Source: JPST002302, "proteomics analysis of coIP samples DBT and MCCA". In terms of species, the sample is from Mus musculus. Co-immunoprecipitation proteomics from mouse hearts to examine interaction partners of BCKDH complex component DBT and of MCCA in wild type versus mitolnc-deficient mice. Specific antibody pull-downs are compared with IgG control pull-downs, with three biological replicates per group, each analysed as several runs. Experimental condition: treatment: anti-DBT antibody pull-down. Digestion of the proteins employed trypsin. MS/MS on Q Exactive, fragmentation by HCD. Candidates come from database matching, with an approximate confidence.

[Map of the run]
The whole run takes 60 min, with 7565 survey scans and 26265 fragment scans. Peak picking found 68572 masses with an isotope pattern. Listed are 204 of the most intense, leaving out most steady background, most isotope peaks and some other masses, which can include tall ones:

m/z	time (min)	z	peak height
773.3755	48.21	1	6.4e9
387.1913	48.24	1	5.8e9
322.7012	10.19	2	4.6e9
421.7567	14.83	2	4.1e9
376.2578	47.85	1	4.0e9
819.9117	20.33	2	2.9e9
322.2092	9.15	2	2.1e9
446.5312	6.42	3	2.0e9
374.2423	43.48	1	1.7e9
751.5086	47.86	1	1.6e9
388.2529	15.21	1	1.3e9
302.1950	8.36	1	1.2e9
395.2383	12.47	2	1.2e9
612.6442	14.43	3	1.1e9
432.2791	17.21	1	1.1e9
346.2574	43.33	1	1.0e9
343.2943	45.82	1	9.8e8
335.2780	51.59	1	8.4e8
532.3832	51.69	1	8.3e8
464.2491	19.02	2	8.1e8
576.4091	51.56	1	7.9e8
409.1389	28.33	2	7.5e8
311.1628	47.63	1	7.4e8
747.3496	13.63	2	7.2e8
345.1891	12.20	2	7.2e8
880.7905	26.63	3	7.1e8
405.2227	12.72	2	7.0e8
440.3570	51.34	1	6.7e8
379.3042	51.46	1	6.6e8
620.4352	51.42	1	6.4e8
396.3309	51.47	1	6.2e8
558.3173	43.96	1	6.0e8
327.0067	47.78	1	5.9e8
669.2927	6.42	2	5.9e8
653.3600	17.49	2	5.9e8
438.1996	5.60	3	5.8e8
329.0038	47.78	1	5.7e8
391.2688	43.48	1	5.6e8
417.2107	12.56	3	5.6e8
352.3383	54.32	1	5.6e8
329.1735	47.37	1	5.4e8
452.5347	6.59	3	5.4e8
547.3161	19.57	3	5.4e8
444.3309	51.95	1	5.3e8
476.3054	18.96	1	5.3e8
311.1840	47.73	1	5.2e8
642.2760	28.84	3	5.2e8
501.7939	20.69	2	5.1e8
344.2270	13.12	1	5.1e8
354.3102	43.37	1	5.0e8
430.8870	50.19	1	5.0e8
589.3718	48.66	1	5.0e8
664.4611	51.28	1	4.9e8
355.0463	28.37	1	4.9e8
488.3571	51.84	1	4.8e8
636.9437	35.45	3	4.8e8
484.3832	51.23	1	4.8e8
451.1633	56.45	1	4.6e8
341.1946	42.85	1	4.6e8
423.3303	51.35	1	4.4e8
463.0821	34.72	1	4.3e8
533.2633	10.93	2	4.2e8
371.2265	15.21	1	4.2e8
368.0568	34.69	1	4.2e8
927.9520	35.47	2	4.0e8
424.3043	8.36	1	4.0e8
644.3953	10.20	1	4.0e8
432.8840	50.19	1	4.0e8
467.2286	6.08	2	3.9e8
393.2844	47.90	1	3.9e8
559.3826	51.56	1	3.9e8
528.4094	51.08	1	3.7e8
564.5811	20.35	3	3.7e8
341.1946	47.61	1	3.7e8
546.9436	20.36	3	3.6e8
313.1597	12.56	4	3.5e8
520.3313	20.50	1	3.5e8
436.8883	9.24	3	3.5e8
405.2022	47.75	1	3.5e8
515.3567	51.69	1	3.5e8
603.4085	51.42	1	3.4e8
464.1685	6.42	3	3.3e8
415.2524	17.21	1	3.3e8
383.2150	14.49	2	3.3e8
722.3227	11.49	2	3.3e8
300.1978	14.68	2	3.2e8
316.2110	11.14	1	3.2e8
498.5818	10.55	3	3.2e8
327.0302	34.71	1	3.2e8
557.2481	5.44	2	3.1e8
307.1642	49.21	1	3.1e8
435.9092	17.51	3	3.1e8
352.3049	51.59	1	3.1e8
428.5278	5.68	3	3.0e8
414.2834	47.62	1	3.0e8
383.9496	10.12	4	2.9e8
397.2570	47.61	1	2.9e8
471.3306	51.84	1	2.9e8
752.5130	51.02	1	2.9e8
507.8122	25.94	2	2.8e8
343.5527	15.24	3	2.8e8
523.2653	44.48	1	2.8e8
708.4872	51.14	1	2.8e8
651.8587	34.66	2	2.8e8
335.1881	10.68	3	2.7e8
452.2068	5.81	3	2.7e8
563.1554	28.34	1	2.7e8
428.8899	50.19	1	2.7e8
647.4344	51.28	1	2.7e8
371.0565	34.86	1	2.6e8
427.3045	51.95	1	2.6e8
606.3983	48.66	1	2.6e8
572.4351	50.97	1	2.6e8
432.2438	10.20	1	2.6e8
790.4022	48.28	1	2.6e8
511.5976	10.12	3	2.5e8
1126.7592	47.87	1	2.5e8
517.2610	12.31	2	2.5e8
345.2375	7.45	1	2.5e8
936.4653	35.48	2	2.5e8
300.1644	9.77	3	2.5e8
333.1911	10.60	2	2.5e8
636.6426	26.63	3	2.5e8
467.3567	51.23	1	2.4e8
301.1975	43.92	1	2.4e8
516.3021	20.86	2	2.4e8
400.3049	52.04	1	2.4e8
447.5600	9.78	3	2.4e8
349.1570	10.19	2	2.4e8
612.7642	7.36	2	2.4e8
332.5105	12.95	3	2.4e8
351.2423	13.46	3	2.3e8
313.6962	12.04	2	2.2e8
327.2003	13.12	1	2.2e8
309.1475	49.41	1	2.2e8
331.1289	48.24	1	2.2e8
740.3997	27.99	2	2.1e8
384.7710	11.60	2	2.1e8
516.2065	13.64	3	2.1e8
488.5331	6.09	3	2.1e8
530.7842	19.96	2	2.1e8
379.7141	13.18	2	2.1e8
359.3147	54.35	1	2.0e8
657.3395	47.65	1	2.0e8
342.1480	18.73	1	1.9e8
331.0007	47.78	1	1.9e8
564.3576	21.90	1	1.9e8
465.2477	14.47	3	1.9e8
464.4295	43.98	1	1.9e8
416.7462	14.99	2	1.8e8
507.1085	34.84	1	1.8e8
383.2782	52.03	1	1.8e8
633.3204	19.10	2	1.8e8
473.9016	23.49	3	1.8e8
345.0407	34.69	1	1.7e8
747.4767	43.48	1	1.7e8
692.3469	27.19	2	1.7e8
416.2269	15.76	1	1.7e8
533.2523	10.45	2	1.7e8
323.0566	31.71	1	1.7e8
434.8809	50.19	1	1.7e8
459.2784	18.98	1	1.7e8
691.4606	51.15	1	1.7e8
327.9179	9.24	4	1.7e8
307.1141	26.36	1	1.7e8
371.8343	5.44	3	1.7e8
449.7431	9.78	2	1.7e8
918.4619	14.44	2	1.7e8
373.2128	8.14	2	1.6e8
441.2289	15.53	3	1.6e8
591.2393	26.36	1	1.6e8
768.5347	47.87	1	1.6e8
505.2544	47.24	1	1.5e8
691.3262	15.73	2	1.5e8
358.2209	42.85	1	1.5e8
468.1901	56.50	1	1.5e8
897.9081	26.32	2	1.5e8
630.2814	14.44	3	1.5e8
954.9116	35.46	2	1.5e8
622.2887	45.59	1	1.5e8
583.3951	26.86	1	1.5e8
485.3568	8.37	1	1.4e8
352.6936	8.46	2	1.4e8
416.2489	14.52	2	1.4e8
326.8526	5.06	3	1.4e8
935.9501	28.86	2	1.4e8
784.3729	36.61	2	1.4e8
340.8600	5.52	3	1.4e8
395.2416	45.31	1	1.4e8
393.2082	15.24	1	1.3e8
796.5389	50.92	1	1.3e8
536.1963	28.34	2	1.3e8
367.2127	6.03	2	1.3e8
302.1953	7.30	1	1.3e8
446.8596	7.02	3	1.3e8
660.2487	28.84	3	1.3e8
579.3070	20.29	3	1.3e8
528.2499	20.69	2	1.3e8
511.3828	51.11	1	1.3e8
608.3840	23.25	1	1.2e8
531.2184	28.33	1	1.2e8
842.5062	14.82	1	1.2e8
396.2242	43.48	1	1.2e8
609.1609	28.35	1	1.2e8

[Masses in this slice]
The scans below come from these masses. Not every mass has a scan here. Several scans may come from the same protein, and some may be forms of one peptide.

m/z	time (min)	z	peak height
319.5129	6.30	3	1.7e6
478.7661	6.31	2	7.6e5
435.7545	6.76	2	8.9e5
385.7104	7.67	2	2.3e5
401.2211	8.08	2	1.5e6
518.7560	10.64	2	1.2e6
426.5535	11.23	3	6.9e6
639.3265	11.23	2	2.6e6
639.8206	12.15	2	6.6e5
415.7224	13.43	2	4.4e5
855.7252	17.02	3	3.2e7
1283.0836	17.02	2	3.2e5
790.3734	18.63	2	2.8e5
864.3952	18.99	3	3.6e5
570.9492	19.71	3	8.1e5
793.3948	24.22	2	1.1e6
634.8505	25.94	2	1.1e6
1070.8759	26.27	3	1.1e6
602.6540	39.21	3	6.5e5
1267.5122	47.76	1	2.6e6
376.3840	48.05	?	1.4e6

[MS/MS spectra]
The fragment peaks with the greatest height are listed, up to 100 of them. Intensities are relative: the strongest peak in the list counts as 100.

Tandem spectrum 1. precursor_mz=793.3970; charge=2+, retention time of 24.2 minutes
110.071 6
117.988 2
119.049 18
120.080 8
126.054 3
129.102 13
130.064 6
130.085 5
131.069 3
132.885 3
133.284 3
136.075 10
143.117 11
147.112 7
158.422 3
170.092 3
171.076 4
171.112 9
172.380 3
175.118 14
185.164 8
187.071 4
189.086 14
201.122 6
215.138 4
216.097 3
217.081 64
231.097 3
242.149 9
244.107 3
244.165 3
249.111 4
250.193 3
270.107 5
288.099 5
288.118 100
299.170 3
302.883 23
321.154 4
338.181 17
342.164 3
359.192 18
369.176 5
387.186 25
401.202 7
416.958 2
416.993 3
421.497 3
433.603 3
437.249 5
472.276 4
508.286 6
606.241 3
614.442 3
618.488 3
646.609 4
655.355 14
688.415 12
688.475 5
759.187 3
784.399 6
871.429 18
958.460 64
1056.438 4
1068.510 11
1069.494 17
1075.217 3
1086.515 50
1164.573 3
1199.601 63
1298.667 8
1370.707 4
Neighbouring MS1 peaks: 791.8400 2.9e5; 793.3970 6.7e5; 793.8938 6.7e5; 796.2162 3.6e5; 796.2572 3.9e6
Top hit: SEAVLQSSEFAVYR (99%)
Source protein: Dystrophin (Dmd, P11531)
Peak labels:
  288.118 b3
  217.081 b2
  958.460 y8
  1199.601 y10
  1086.515 y9
  387.186 b4
  359.192 a4
  871.429 y7
  1069.494 y9-17
  338.181 y2
  189.086 a2
  175.118 y1
  655.355 y5
  143.117 int. AV-28
  1068.510 y9-18
  136.075 immonium Y
  171.112 int. AV
  242.149 int. LQ
  120.080 immonium F
  1298.667 y11
  508.286 y4
  784.399 y6
  369.176 b4-18
  270.107 b3-18
  437.249 y3
  321.154 y2-17
  216.097 int. QS

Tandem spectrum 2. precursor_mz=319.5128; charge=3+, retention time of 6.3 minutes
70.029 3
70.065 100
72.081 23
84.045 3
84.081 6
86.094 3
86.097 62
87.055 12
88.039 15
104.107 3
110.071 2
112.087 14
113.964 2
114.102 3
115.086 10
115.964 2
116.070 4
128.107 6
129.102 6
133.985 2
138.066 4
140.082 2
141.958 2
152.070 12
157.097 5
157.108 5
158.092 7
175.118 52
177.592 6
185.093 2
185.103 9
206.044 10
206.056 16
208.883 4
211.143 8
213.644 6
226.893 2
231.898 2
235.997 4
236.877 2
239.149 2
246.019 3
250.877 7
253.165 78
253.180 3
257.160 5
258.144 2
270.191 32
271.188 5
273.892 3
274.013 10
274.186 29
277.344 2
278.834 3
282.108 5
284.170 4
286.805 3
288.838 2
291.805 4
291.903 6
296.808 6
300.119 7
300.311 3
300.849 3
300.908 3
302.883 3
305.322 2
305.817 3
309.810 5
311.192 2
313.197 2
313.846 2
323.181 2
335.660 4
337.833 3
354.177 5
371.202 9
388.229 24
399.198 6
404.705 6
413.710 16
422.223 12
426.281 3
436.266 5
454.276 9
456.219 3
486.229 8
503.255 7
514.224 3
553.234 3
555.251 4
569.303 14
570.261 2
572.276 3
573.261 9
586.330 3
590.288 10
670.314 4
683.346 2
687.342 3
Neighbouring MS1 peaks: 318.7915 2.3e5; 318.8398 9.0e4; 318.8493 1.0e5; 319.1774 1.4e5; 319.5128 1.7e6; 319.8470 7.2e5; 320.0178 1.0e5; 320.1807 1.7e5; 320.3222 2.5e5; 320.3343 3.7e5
Top hit: LRPSDNVR (99%)
Source protein: a variant or close relative of Obscurin (Obscn, A2AAJ9)
Peak labels:
  70.065 immonium P
  253.165 b2-17
  86.097 immonium L/I
  175.118 y1
  270.191 b2
  274.186 y2
  388.229 y3
  72.081 immonium V
  413.710 y7-17^2+
  88.039 immonium D
  569.303 b5
  112.087 immonium R-17
  87.055 immonium N
  422.223 y7^2+
  590.288 y5
  371.202 y3-17
  573.261 y5-17
  454.276 b4
  486.229 y4-17
  158.092 y1-17
  503.255 y4
  300.119 int. PSD
  157.108 y1-18
  282.108 int. PSD-18
  257.160 y2-17
  157.097 int. PS-28
  436.266 b4-18
  335.660 y6-17^2+
  670.314 y6-17
  426.281 a4
  572.276 y5-18
  456.219 int. RPSD
  687.342 y6
  683.346 b6
  185.093 int. PS

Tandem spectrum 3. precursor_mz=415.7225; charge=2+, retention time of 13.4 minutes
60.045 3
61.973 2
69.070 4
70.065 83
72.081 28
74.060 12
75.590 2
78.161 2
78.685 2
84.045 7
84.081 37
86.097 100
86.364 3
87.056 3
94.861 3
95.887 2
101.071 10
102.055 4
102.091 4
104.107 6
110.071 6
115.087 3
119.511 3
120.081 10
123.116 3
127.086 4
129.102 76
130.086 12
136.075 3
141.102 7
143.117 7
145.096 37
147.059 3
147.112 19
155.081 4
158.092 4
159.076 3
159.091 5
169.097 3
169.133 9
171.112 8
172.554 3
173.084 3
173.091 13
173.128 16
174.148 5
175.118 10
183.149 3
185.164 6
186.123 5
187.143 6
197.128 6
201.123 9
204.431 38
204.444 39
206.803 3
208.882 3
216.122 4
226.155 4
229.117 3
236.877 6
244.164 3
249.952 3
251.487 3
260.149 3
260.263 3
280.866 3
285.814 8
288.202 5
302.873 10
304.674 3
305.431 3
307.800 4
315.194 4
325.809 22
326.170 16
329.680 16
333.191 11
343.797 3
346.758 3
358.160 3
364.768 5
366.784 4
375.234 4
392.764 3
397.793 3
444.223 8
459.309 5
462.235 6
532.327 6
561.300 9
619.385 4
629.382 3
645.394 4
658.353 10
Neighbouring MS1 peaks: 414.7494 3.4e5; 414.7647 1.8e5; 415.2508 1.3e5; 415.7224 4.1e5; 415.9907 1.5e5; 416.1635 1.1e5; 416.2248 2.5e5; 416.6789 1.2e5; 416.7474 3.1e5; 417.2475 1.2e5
Top hit: TAPVEWK (98%)
Source protein: Obscurin (Obscn, A2AAJ9)
Peak labels:
  70.065 immonium P
  129.102 y1-18
  84.081 immonium K-17
  145.096 a2
  72.081 immonium V
  147.112 y1
  329.680 y5^2+
  326.170 int. PVE
  173.091 b2
  74.060 a1
  130.086 y1-17
  333.191 y2
  658.353 y5
  561.300 y4
  444.223 y3-18
  84.045 immonium E-18
  462.235 y3
  159.091 immonium W
  102.055 immonium E
  155.081 b2-18

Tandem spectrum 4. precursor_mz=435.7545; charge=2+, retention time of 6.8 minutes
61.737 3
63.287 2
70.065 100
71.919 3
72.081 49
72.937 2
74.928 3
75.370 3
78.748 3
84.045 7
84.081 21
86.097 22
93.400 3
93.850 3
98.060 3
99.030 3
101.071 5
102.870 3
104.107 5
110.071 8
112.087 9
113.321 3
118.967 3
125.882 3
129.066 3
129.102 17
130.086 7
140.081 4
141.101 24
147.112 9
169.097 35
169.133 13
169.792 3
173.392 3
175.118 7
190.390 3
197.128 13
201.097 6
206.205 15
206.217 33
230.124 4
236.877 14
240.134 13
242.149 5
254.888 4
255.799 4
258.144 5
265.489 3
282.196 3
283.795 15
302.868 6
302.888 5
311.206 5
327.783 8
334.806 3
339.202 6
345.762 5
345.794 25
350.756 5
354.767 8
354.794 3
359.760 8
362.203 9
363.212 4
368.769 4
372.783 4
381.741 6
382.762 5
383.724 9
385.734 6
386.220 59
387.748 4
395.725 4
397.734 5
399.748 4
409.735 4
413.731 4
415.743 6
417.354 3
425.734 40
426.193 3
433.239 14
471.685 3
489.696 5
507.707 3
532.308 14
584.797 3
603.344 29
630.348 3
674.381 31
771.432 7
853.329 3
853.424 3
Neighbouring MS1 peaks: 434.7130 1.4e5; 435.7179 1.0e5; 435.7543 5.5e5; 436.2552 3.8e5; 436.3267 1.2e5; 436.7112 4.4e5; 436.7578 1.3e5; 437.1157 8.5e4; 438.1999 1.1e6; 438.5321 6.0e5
Top hit: VPAAVASQK (99%)
Source protein: Obscurin (Obscn, A2AAJ9)
Peak labels:
  70.065 immonium P
  386.220 y8^2+
  72.081 immonium V
  674.381 y7
  603.344 y6
  84.081 immonium K-17
  129.102 y1-18
  433.239 y4
  532.308 y5
  169.133 a2
  197.128 b2
  240.134 int. PAA
  362.203 y3
  147.112 y1
  84.045 immonium Q-17
  130.086 y1-17
  771.432 y8
  339.202 b4
  311.206 a4
  258.144 y2-17
  242.149 int. AAV
  101.071 immonium Q

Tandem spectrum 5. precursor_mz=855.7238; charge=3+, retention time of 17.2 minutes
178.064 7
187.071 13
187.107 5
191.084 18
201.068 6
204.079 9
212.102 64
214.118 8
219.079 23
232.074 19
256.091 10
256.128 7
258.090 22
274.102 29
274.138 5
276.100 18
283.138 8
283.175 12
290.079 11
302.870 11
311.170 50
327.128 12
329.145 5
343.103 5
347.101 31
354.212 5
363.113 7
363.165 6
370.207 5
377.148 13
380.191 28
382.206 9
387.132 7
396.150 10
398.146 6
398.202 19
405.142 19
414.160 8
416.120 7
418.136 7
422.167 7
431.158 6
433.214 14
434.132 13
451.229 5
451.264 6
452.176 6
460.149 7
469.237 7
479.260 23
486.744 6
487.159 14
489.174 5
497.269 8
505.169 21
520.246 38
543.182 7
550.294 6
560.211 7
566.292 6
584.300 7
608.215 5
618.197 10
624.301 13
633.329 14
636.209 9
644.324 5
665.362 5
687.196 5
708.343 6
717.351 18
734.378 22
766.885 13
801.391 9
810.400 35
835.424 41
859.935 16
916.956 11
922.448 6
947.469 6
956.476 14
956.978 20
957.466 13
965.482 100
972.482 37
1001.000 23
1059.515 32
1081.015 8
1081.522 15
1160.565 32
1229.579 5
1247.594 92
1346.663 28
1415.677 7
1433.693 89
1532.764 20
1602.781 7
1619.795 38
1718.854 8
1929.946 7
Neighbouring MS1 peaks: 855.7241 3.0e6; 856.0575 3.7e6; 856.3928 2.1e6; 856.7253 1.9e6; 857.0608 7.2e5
Top hit: MSGEC[+57.0215]APNVSVSVSTSHTTISGGGSR (99%)
Source protein: Keratin, type II cytoskeletal 1 (KRT1, P04264, Homo sapiens) (or a close relative), a common contaminant
Peak labels:
  965.482 y20^2+
  1247.594 y13
  1433.693 y15
  212.102 int. PN
  311.170 int. PNV
  835.424 y9
  1619.795 y17
  520.246 y6
  972.482 y10
  810.400 y17^2+
  1059.515 y11
  1160.565 y12
  347.101 int. GEC[+57.0215]
  274.102 int. SGE
  1346.663 y14
  219.079 b2
  1001.000 y21^2+
  734.378 y8
  258.090 b3-18
  956.978 y20-18^2+ isotope
  1532.764 y16
  405.142 b4
  232.074 int. C[+57.0215]A
  398.202 int. PNVS
  191.084 a2
  276.100 b3
  717.351 y15^2+
  859.935 y18^2+
  1081.522 y22^2+ isotope
  633.329 y7
  433.214 y5
  956.476 y20-18^2+
  766.885 y16^2+
  434.132 int. SGEC[+57.0215]
  377.148 a4
  624.301 y13^2+
  187.071 int. GE
  290.079 int. EC[+57.0215]
  916.956 y19^2+
  256.091 int. SGE-18
  618.197 b6-18
  636.209 b6
  382.206 int. APNV
  801.391 y17-18^2+
  204.079 int. C[+57.0215]A-28
  1718.854 y18
  214.118 int. NV
  283.138 int. APN
  1081.015 y22^2+
  497.269 int. PNVSV
  1415.677 y15-18
  387.132 b4-18
  584.300 int. PNVSVS
  418.136 int. GEC[+57.0215]A
  256.128 int. SVS-18
  1929.946 y20
  201.068 b2-18
  708.343 y15-18^2+
  486.744 y10^2+
  608.215 a6
  187.107 int. VS
  1229.579 y13-18
  274.138 int. SVS

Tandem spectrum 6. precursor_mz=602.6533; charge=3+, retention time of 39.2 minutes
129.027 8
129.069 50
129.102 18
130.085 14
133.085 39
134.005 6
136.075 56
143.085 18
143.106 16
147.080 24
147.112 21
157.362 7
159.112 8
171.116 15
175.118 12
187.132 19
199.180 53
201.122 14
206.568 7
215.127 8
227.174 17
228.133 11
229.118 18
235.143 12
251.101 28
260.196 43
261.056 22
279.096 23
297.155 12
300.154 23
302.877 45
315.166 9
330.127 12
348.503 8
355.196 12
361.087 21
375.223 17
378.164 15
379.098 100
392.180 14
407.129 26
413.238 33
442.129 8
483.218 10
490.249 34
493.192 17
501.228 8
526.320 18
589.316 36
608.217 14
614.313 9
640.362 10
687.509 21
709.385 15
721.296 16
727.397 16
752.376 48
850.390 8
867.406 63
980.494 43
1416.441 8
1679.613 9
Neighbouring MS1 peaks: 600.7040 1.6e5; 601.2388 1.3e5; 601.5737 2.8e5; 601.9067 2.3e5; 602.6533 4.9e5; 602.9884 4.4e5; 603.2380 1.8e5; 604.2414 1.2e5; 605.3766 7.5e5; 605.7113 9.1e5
Top hit: LLGEINSVIDYVDDIK (99%)
Source protein: Laminin subunit alpha-2 (Lama2, Q60675)
Peak labels:
  867.406 y7
  136.075 immonium Y
  199.180 a2
  752.376 y6
  980.494 y8
  260.196 y2
  589.316 y5
  490.249 y4
  413.238 b4
  251.101 int. DY-28
  279.096 int. DY
  300.154 int. LGE
  147.112 y1
  229.118 int. ID
  129.102 y1-18
  526.320 b5
  227.174 b2
  375.223 y3
  493.192 int. DYVD
  727.397 b7
  709.385 b7-18
  378.164 int. DYV
  130.085 y1-17
  201.122 int. ID-28
  392.180 int. IDY
  330.127 int. VDD
  297.155 int. INS-18
  228.133 int. IN
  640.362 b6
  315.166 int. INS

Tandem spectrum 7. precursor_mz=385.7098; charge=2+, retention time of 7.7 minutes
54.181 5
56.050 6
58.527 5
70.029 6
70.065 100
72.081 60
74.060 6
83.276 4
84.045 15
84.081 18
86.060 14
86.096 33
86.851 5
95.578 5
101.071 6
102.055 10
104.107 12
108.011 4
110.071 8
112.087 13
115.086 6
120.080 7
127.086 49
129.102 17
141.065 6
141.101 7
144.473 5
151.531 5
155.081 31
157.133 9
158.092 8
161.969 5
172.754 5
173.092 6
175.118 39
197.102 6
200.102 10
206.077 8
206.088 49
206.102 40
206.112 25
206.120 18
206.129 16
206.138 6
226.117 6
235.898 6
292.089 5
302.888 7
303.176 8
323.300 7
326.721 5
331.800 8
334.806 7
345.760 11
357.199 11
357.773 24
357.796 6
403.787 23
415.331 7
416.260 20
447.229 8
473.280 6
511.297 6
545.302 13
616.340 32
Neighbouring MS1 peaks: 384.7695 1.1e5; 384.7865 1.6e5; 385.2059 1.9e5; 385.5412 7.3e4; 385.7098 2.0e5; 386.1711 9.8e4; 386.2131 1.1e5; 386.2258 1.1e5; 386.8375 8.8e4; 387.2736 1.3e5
Top hit: GPAELQR (99%)
Source protein: Cardiomyopathy-associated protein 5 (Cmya5, Q70KF4)
Peak labels:
  70.065 immonium P
  127.086 a2
  175.118 y1
  86.096 immonium L/I
  616.340 y5
  155.081 b2
  416.260 y3
  84.045 immonium E-18
  112.087 immonium R-17
  545.302 y4
  357.199 y6^2+
  102.055 immonium E
  158.092 y1-17
  303.176 y2
  226.117 b3
  101.071 immonium Q

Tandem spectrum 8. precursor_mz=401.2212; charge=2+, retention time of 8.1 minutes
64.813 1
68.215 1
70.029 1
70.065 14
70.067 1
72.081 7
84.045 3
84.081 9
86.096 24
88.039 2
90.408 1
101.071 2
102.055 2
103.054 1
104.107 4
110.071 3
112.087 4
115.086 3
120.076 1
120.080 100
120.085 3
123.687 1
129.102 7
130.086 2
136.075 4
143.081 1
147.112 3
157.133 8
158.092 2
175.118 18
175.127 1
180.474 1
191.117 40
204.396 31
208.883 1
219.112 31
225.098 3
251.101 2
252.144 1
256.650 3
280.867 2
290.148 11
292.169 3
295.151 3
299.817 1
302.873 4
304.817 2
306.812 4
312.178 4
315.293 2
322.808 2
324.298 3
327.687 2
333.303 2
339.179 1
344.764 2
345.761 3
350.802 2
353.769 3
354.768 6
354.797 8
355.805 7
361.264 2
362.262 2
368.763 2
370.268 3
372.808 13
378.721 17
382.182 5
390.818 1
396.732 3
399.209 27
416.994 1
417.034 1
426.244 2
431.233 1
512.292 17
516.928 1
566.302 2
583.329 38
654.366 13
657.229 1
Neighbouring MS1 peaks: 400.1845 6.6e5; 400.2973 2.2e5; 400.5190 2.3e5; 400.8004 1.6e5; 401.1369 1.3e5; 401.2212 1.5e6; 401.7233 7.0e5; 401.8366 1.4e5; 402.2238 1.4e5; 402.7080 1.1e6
Top hit: FAAISHR (99%)
Source protein: Dystrophin (Dmd, P11531)
Peak labels:
  120.080 immonium F
  191.117 a2
  583.329 y5
  219.112 b2
  399.209 y3
  86.096 immonium L/I
  175.118 y1
  512.292 y4
  654.366 y6
  290.148 b3
  382.182 y3-17
  112.087 immonium R-17
  312.178 y2
  110.071 immonium H
  256.650 y4^2+
  225.098 int. SH
  292.169 y5^2+
  295.151 y2-17
  115.086 int. AA-28
  327.687 y6^2+
  158.092 y1-17
  566.302 y5-17
  143.081 int. AA

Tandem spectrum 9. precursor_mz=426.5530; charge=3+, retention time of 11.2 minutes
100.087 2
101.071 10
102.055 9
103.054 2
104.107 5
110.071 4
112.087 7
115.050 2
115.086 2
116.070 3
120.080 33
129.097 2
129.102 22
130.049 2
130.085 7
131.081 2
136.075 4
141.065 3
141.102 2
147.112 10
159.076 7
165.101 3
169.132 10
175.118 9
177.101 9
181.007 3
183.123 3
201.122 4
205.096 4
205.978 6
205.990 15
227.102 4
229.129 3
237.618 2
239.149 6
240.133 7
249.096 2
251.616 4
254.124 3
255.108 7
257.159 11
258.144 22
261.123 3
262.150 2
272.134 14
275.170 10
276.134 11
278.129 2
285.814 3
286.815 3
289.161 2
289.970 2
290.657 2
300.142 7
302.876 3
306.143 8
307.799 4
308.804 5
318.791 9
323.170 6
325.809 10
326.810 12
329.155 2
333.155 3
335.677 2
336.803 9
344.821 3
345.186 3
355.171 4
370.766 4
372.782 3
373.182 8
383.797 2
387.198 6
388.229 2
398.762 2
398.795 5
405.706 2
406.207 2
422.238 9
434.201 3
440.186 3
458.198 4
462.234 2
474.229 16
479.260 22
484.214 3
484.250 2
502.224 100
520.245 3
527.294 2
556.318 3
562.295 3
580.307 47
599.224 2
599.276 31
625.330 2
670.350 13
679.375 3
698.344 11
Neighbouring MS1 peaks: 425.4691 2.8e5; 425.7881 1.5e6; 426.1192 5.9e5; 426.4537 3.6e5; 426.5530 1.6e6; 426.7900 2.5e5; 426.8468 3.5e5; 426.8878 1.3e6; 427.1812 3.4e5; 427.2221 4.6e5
Top hit: DRTEPVTGFQK (99%)
Source protein: Lipoamide acyltransferase component of branched-chain alpha-keto acid dehydrogenase complex, mitochondrial (Dbt, P53395)
Peak labels:
  502.224 b4
  580.307 y5
  120.080 immonium F
  599.276 b5
  129.102 y1-18
  258.144 y2-17
  479.260 y4
  474.229 a4
  272.134 b2
  670.350 a6
  257.159 y2-18
  276.134 int. FQ
  698.344 b6
  101.071 immonium Q
  275.170 y2
  147.112 y1
  102.055 immonium E
  177.101 int. GF-28
  422.238 y3
  373.182 b3
  306.143 int. TGF
  255.108 b2-17
  300.142 b5^2+
  159.076 int. TG
  240.133 y4^2+
  130.085 y1-17
  112.087 immonium R-17
  387.198 int. RTE
  251.616 b4^2+
  355.171 b3-18
  227.102 int. EP
  201.122 int. VT
  205.096 int. GF
  434.201 int. TGFQ
  333.155 int. GFQ
  141.065 int. TG-18
  484.214 b4-18
  345.186 a3
  562.295 y5-18
  679.375 y6
  254.124 b2-18
  290.657 y5^2+
  462.234 y4-17
  484.250 int. RTEP
  131.081 int. TG-28

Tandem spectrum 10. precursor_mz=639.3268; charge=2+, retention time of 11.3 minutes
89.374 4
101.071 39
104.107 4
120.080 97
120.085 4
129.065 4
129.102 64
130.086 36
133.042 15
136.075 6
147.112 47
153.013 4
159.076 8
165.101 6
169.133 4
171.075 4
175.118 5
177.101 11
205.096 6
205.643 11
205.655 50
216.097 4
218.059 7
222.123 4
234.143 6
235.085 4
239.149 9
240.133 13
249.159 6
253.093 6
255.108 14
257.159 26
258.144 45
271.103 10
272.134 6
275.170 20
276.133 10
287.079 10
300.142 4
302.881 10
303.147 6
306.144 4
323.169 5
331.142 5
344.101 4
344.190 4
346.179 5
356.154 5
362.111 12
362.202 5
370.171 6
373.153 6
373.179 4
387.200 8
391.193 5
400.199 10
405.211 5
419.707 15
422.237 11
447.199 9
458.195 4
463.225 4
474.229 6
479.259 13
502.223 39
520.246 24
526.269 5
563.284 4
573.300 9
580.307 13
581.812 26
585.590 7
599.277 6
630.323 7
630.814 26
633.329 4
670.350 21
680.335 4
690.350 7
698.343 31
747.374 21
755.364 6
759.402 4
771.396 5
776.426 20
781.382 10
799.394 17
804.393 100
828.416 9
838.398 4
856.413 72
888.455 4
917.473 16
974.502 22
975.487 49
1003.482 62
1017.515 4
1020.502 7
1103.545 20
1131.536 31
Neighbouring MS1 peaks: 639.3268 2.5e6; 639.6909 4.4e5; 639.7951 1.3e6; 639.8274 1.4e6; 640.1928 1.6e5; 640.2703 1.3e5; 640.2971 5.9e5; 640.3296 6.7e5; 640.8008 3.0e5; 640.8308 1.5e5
Same neutral mass as scan 9, in a different charge state and at about the same time. Shared peaks include scan 9's b5, b5^2+, b6, y1, y2, y3, y4 and y5.
Top hit: DRTEPVTGFQK (99%)
Source protein: Lipoamide acyltransferase component of branched-chain alpha-keto acid dehydrogenase complex, mitochondrial (Dbt, P53395)
Peak labels:
  120.080 immonium F
  856.413 b8
  129.102 y1-18
  1003.482 b9
  975.487 a9
  147.112 y1
  258.144 y2-17
  502.223 b4
  101.071 immonium Q
  130.086 y1-17
  698.343 b6
  1131.536 b10
  630.814 parent-17^2+
  257.159 y2-18
  581.812 y10^2+
  670.350 a6
  776.426 y7
  1103.545 a10
  275.170 y2
  799.394 b7
  419.707 b8-18^2+
  255.108 b2-17
  580.307 y5
  479.259 y4
  177.101 int. GF-28
  422.237 y3
  276.133 int. FQ
  781.382 b7-18
  400.199 b7^2+
  828.416 a8
  573.300 y10-17^2+
  387.200 int. RTE
  159.076 int. TG
  630.323 parent-18^2+
  205.096 int. GF
  599.277 b5
  272.134 b2
  474.229 a4
  356.154 b3-17
  391.193 b7-18^2+
  771.396 a7
  405.211 y3-17
  759.402 y7-17
  300.142 b5^2+
  680.335 b6-18
  306.144 int. TGF
  563.284 y5-17
  838.398 b8-18
  373.179 b3
Probably mixed in: GSC[+57.0215]GIGGGIGGGSSR (2+), giving y1 175.118, b4 362.111, y5 463.225, y6 520.246, y7 633.329, y8 690.350, y9 747.374, y10 804.393, y11 917.473, y12 974.502

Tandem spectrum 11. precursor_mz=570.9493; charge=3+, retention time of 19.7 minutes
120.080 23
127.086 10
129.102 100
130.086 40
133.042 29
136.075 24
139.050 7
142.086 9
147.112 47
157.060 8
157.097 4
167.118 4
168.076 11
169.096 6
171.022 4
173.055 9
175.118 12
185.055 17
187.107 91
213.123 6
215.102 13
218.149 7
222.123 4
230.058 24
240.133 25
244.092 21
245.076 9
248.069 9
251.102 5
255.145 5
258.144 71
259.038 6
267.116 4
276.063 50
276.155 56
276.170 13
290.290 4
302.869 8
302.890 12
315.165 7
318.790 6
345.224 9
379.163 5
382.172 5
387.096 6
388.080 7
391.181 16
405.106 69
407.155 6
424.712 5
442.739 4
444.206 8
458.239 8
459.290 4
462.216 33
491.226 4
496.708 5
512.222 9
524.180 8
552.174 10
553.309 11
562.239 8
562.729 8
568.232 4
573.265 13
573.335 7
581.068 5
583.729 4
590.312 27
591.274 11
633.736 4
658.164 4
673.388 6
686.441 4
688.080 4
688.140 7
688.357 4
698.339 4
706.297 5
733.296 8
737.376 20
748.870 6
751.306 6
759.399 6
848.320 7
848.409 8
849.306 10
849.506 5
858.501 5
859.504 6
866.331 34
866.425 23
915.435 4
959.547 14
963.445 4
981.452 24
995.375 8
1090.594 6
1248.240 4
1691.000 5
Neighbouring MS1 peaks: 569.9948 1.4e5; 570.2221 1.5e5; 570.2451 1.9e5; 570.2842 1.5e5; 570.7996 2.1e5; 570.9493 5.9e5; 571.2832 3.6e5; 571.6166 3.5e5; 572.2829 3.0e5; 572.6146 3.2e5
Top hit: DVDGAYMTK[+57.0215]VDLQAK (75%)
Source protein: Keratin, type II cytoskeletal 1 (KRT1, P04264, Homo sapiens) (or a close relative), a common contaminant, if the peptide is right
Peak labels:
  129.102 y1-18
  187.107 a2
  147.112 y1
  130.086 y1-17
  136.075 immonium Y
  959.547 y8
  215.102 b2
  218.149 y2
  1090.594 y9
  673.388 y6
  748.870 y13^2+
  858.501 y7
  459.290 y4

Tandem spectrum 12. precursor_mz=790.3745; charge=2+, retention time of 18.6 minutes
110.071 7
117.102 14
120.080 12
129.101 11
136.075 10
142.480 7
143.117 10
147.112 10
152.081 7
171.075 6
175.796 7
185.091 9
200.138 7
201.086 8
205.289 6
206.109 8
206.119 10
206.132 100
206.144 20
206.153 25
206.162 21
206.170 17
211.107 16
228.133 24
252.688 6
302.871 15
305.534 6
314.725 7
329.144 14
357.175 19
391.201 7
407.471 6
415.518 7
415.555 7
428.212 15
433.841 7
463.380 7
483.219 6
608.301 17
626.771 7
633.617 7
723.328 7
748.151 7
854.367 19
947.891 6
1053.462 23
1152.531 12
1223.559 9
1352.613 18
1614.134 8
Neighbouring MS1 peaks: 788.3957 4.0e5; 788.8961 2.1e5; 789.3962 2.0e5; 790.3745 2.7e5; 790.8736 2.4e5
Top hit: VQEAVAQMDFQGEK (99%)
Source protein: Dystrophin (Dmd, P11531)
Peak labels:
  228.133 b2
  1053.462 y9
  854.367 y7
  357.175 b3
  1352.613 y12
  608.301 y5
  211.107 b2-17
  428.212 b4
  329.144 int. QEA
  120.080 immonium F
  1152.531 y10
  129.101 y1-18
  147.112 y1
  1223.559 y11
  200.138 a2
  723.328 y6

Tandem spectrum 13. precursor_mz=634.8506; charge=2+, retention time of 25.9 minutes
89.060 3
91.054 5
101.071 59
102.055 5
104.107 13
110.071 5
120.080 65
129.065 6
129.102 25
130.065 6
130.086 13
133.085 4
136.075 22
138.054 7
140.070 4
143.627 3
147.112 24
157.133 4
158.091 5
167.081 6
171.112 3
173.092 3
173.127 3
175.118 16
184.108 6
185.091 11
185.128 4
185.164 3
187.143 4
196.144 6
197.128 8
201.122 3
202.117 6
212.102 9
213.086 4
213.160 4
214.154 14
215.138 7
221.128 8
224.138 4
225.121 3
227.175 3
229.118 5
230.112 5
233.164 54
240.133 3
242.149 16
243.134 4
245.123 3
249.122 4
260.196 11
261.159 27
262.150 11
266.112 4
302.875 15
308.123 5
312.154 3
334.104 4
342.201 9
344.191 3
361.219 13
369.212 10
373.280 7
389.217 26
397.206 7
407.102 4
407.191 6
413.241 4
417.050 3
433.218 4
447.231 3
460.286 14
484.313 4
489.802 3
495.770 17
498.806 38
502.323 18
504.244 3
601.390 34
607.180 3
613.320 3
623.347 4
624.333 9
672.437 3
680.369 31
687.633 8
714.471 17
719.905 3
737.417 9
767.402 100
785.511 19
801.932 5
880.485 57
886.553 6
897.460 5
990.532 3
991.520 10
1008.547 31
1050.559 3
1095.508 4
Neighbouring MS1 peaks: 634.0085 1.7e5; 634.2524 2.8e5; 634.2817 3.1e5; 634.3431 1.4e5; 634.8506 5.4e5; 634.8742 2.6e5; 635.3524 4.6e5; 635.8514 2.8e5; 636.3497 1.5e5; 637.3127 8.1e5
Top hit: FLQISGYVVSR (99%)
Source protein: Ryanodine receptor 2 (Ryr2, E9Q401)
Peak labels:
  767.402 y7
  120.080 immonium F
  101.071 immonium Q
  880.485 y8
  233.164 a2
  1008.547 y9
  680.369 y6
  261.159 b2
  389.217 b3
  136.075 immonium Y
  495.770 y9-18^2+
  175.118 y1
  242.149 int. LQ
  460.286 y4
  214.154 int. LQ-28
  361.219 y3
  262.150 y2
  991.520 y9-17
  407.191 int. SGYV
  308.123 int. SGY
  158.091 y1-17
  623.347 y5
  173.127 int. IS-28
  201.122 int. IS
  344.191 y3-17
  990.532 b9-17
  245.123 y2-17

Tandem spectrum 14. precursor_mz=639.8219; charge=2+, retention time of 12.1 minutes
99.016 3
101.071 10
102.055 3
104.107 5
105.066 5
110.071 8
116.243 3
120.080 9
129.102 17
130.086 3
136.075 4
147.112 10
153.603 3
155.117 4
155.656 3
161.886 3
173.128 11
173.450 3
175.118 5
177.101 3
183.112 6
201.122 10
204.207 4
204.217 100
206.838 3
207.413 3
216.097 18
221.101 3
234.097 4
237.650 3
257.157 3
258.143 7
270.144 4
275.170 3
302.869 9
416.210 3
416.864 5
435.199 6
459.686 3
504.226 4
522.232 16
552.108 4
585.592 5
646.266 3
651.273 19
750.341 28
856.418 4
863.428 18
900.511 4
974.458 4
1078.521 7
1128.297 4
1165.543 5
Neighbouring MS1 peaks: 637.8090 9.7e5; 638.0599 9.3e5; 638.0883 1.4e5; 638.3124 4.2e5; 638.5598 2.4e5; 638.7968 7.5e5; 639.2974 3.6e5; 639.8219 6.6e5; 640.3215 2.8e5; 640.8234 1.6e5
Top hit: LSSQLVESC[+57.0215]QK (99%)
Source protein: Dystrophin (Dmd, P11531)
Peak labels:
  750.341 y6
  651.273 y5
  863.428 y7
  129.102 y1-18
  522.232 y4
  173.128 a2
  101.071 immonium Q
  201.122 b2
  147.112 y1
  1078.521 y9
  258.143 y2-17
  435.199 y3
  183.112 b2-18
  1165.543 y10
  974.458 y8-17
  270.144 b3-18
  130.086 y1-17
  275.170 y2
  416.210 b4
  102.055 immonium E

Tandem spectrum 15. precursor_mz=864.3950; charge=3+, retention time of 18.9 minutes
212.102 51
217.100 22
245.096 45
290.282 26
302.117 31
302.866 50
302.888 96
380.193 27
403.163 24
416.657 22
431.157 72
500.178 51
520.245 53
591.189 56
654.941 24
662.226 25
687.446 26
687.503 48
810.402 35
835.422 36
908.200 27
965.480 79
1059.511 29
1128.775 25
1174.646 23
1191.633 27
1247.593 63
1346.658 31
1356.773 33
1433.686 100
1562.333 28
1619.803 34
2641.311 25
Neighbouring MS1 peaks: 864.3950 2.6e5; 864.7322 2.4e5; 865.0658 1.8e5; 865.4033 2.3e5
Top hit: [+26.0157]-MSGEC[+57.0215]APNVSVSVSTSHTTISGGGSR (40%)
Source protein: Keratin, type II cytoskeletal 1 (KRT1, P04264, Homo sapiens) (or a close relative), a common contaminant, if the peptide is right
Peak labels:
  1433.686 y15
  965.480 y20^2+
  431.157 b4
  1247.593 y13
  591.189 b5
  520.245 y6
  212.102 int. PN
  245.096 b2
  835.422 y9
  810.402 y17^2+
  1619.803 y17
  1346.658 y14
  302.117 b3
  1059.511 y11
  662.226 b6
  403.163 a4
  217.100 a2

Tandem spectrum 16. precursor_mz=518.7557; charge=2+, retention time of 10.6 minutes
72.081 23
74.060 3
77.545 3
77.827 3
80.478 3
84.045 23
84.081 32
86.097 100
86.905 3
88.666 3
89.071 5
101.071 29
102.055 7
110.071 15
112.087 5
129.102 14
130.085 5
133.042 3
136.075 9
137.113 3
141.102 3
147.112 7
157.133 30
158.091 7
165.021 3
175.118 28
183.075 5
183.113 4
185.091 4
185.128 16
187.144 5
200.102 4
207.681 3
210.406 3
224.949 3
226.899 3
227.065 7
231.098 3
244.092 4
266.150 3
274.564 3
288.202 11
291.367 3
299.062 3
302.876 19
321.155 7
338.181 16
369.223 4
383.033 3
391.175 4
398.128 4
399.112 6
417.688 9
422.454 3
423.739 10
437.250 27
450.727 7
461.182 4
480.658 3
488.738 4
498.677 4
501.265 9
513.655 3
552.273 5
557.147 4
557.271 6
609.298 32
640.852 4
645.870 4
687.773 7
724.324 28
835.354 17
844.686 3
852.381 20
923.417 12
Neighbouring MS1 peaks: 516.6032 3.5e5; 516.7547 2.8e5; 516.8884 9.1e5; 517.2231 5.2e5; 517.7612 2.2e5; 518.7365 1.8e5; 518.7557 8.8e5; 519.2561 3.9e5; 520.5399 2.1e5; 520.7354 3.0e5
Top hit: LAQDGDVYR (99%)
Source protein: Obscurin (Obscn, A2AAJ9)
Peak labels:
  86.097 immonium L/I
  609.298 y5
  157.133 a2
  101.071 immonium Q
  175.118 y1
  724.324 y6
  437.250 y3
  72.081 immonium V
  84.045 immonium Q-17
  852.381 y7
  835.354 y7-17
  338.181 y2
  185.128 b2
  923.417 y8
  136.075 immonium Y
  417.688 y7-18^2+
  321.155 y2-17
  158.091 y1-17
  552.273 y4
  112.087 immonium R-17
  244.092 int. QD
  200.102 int. AQ

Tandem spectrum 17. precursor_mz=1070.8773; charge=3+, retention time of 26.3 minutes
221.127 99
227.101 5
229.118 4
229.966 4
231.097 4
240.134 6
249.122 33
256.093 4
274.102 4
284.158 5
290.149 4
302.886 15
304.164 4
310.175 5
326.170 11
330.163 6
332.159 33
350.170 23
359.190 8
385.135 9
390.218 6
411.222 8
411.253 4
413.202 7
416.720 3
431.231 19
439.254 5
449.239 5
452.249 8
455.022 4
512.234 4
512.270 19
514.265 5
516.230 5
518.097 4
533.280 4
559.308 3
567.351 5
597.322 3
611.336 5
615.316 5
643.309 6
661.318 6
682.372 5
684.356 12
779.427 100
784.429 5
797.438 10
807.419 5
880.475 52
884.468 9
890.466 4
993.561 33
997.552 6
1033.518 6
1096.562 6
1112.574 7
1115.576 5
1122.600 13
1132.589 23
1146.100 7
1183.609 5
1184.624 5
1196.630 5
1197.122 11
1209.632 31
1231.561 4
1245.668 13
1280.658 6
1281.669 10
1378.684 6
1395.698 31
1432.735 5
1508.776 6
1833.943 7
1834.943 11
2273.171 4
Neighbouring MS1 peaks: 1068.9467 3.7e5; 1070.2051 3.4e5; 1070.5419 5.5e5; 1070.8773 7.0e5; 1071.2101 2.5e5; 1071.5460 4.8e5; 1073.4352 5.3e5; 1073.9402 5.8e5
Top hit: LDPKIAVAAQNC[+57.0215]YKVTNGAFTGEISP[+15.9949]GMIK at M+1 (20%); alternatively LDPKIAVAAQNC[+57.0215]YKVTNGAFTGEISPGM[+15.9949]IK at M+1 (10%); alternatively LDPKIAVAAQNC[+57.0215]YKVTN[+0.9840]GAFTGEISPGM[+15.9949]IK (10%)
Source protein: Triosephosphate isomerase (Tpi1, P17751), if the peptide is right
Peak labels for the first candidate:
  431.231 y4-17
  326.170 b3
  1281.669 b12
  1378.684 y26^2+
  567.351 b5
  890.466 y8
  229.118 b2

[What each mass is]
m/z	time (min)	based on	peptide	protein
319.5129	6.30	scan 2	LRPSDNVR	a variant or close relative of Obscn
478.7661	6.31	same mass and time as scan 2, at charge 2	LRPSDNVR	a variant or close relative of Obscn
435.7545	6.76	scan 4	VPAAVASQK	Obscn
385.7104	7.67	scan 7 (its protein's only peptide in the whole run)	GPAELQR	Cmya5 (rests on one peptide)
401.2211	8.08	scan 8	FAAISHR	Dmd
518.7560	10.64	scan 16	LAQDGDVYR	Obscn
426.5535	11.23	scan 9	DRTEPVTGFQK	Dbt
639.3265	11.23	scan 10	DRTEPVTGFQK	Dbt
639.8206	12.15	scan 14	LSSQLVESC[+57.0215]QK	Dmd
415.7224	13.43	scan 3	TAPVEWK	Obscn
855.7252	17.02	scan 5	MSGEC[+57.0215]APNVSVSVSTSHTTISGGGSR	KRT1 of Homo sapiens (or a close relative), a contaminant
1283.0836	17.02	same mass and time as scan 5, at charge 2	MSGEC[+57.0215]APNVSVSVSTSHTTISGGGSR	KRT1 of Homo sapiens (or a close relative), a contaminant
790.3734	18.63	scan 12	VQEAVAQMDFQGEK	Dmd
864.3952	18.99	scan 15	[+26.0157]-MSGEC[+57.0215]APNVSVSVSTSHTTISGGGSR (only a guess)	KRT1 of Homo sapiens (or a close relative), a contaminant, if the peptide is right
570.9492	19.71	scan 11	DVDGAYMTK[+57.0215]VDLQAK (uncertain)	KRT1 of Homo sapiens (or a close relative), a contaminant, if the peptide is right
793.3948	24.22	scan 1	SEAVLQSSEFAVYR	Dmd
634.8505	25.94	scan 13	FLQISGYVVSR	Ryr2
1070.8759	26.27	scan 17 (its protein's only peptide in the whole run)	LDPKIAVAAQNC[+57.0215]YKVTNGAFTGEISP[+15.9949]GMIK at M+1 (only a guess)	Tpi1, if the peptide is right (rests on one peptide)
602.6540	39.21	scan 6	LLGEINSVIDYVDDIK	Lama2
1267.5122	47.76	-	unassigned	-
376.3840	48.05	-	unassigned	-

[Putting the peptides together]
- Scans 1, 8, 12 and 14: 4 peptides of Dystrophin (Dmd, P11531). These scans cover residues 740-753, 1034-1044, 1766-1772 and 2076-2089 of its 3678 residues.
- Scans 2, 3, 4 and 16: 4 peptides of Obscurin (Obscn, A2AAJ9) or of its close relatives.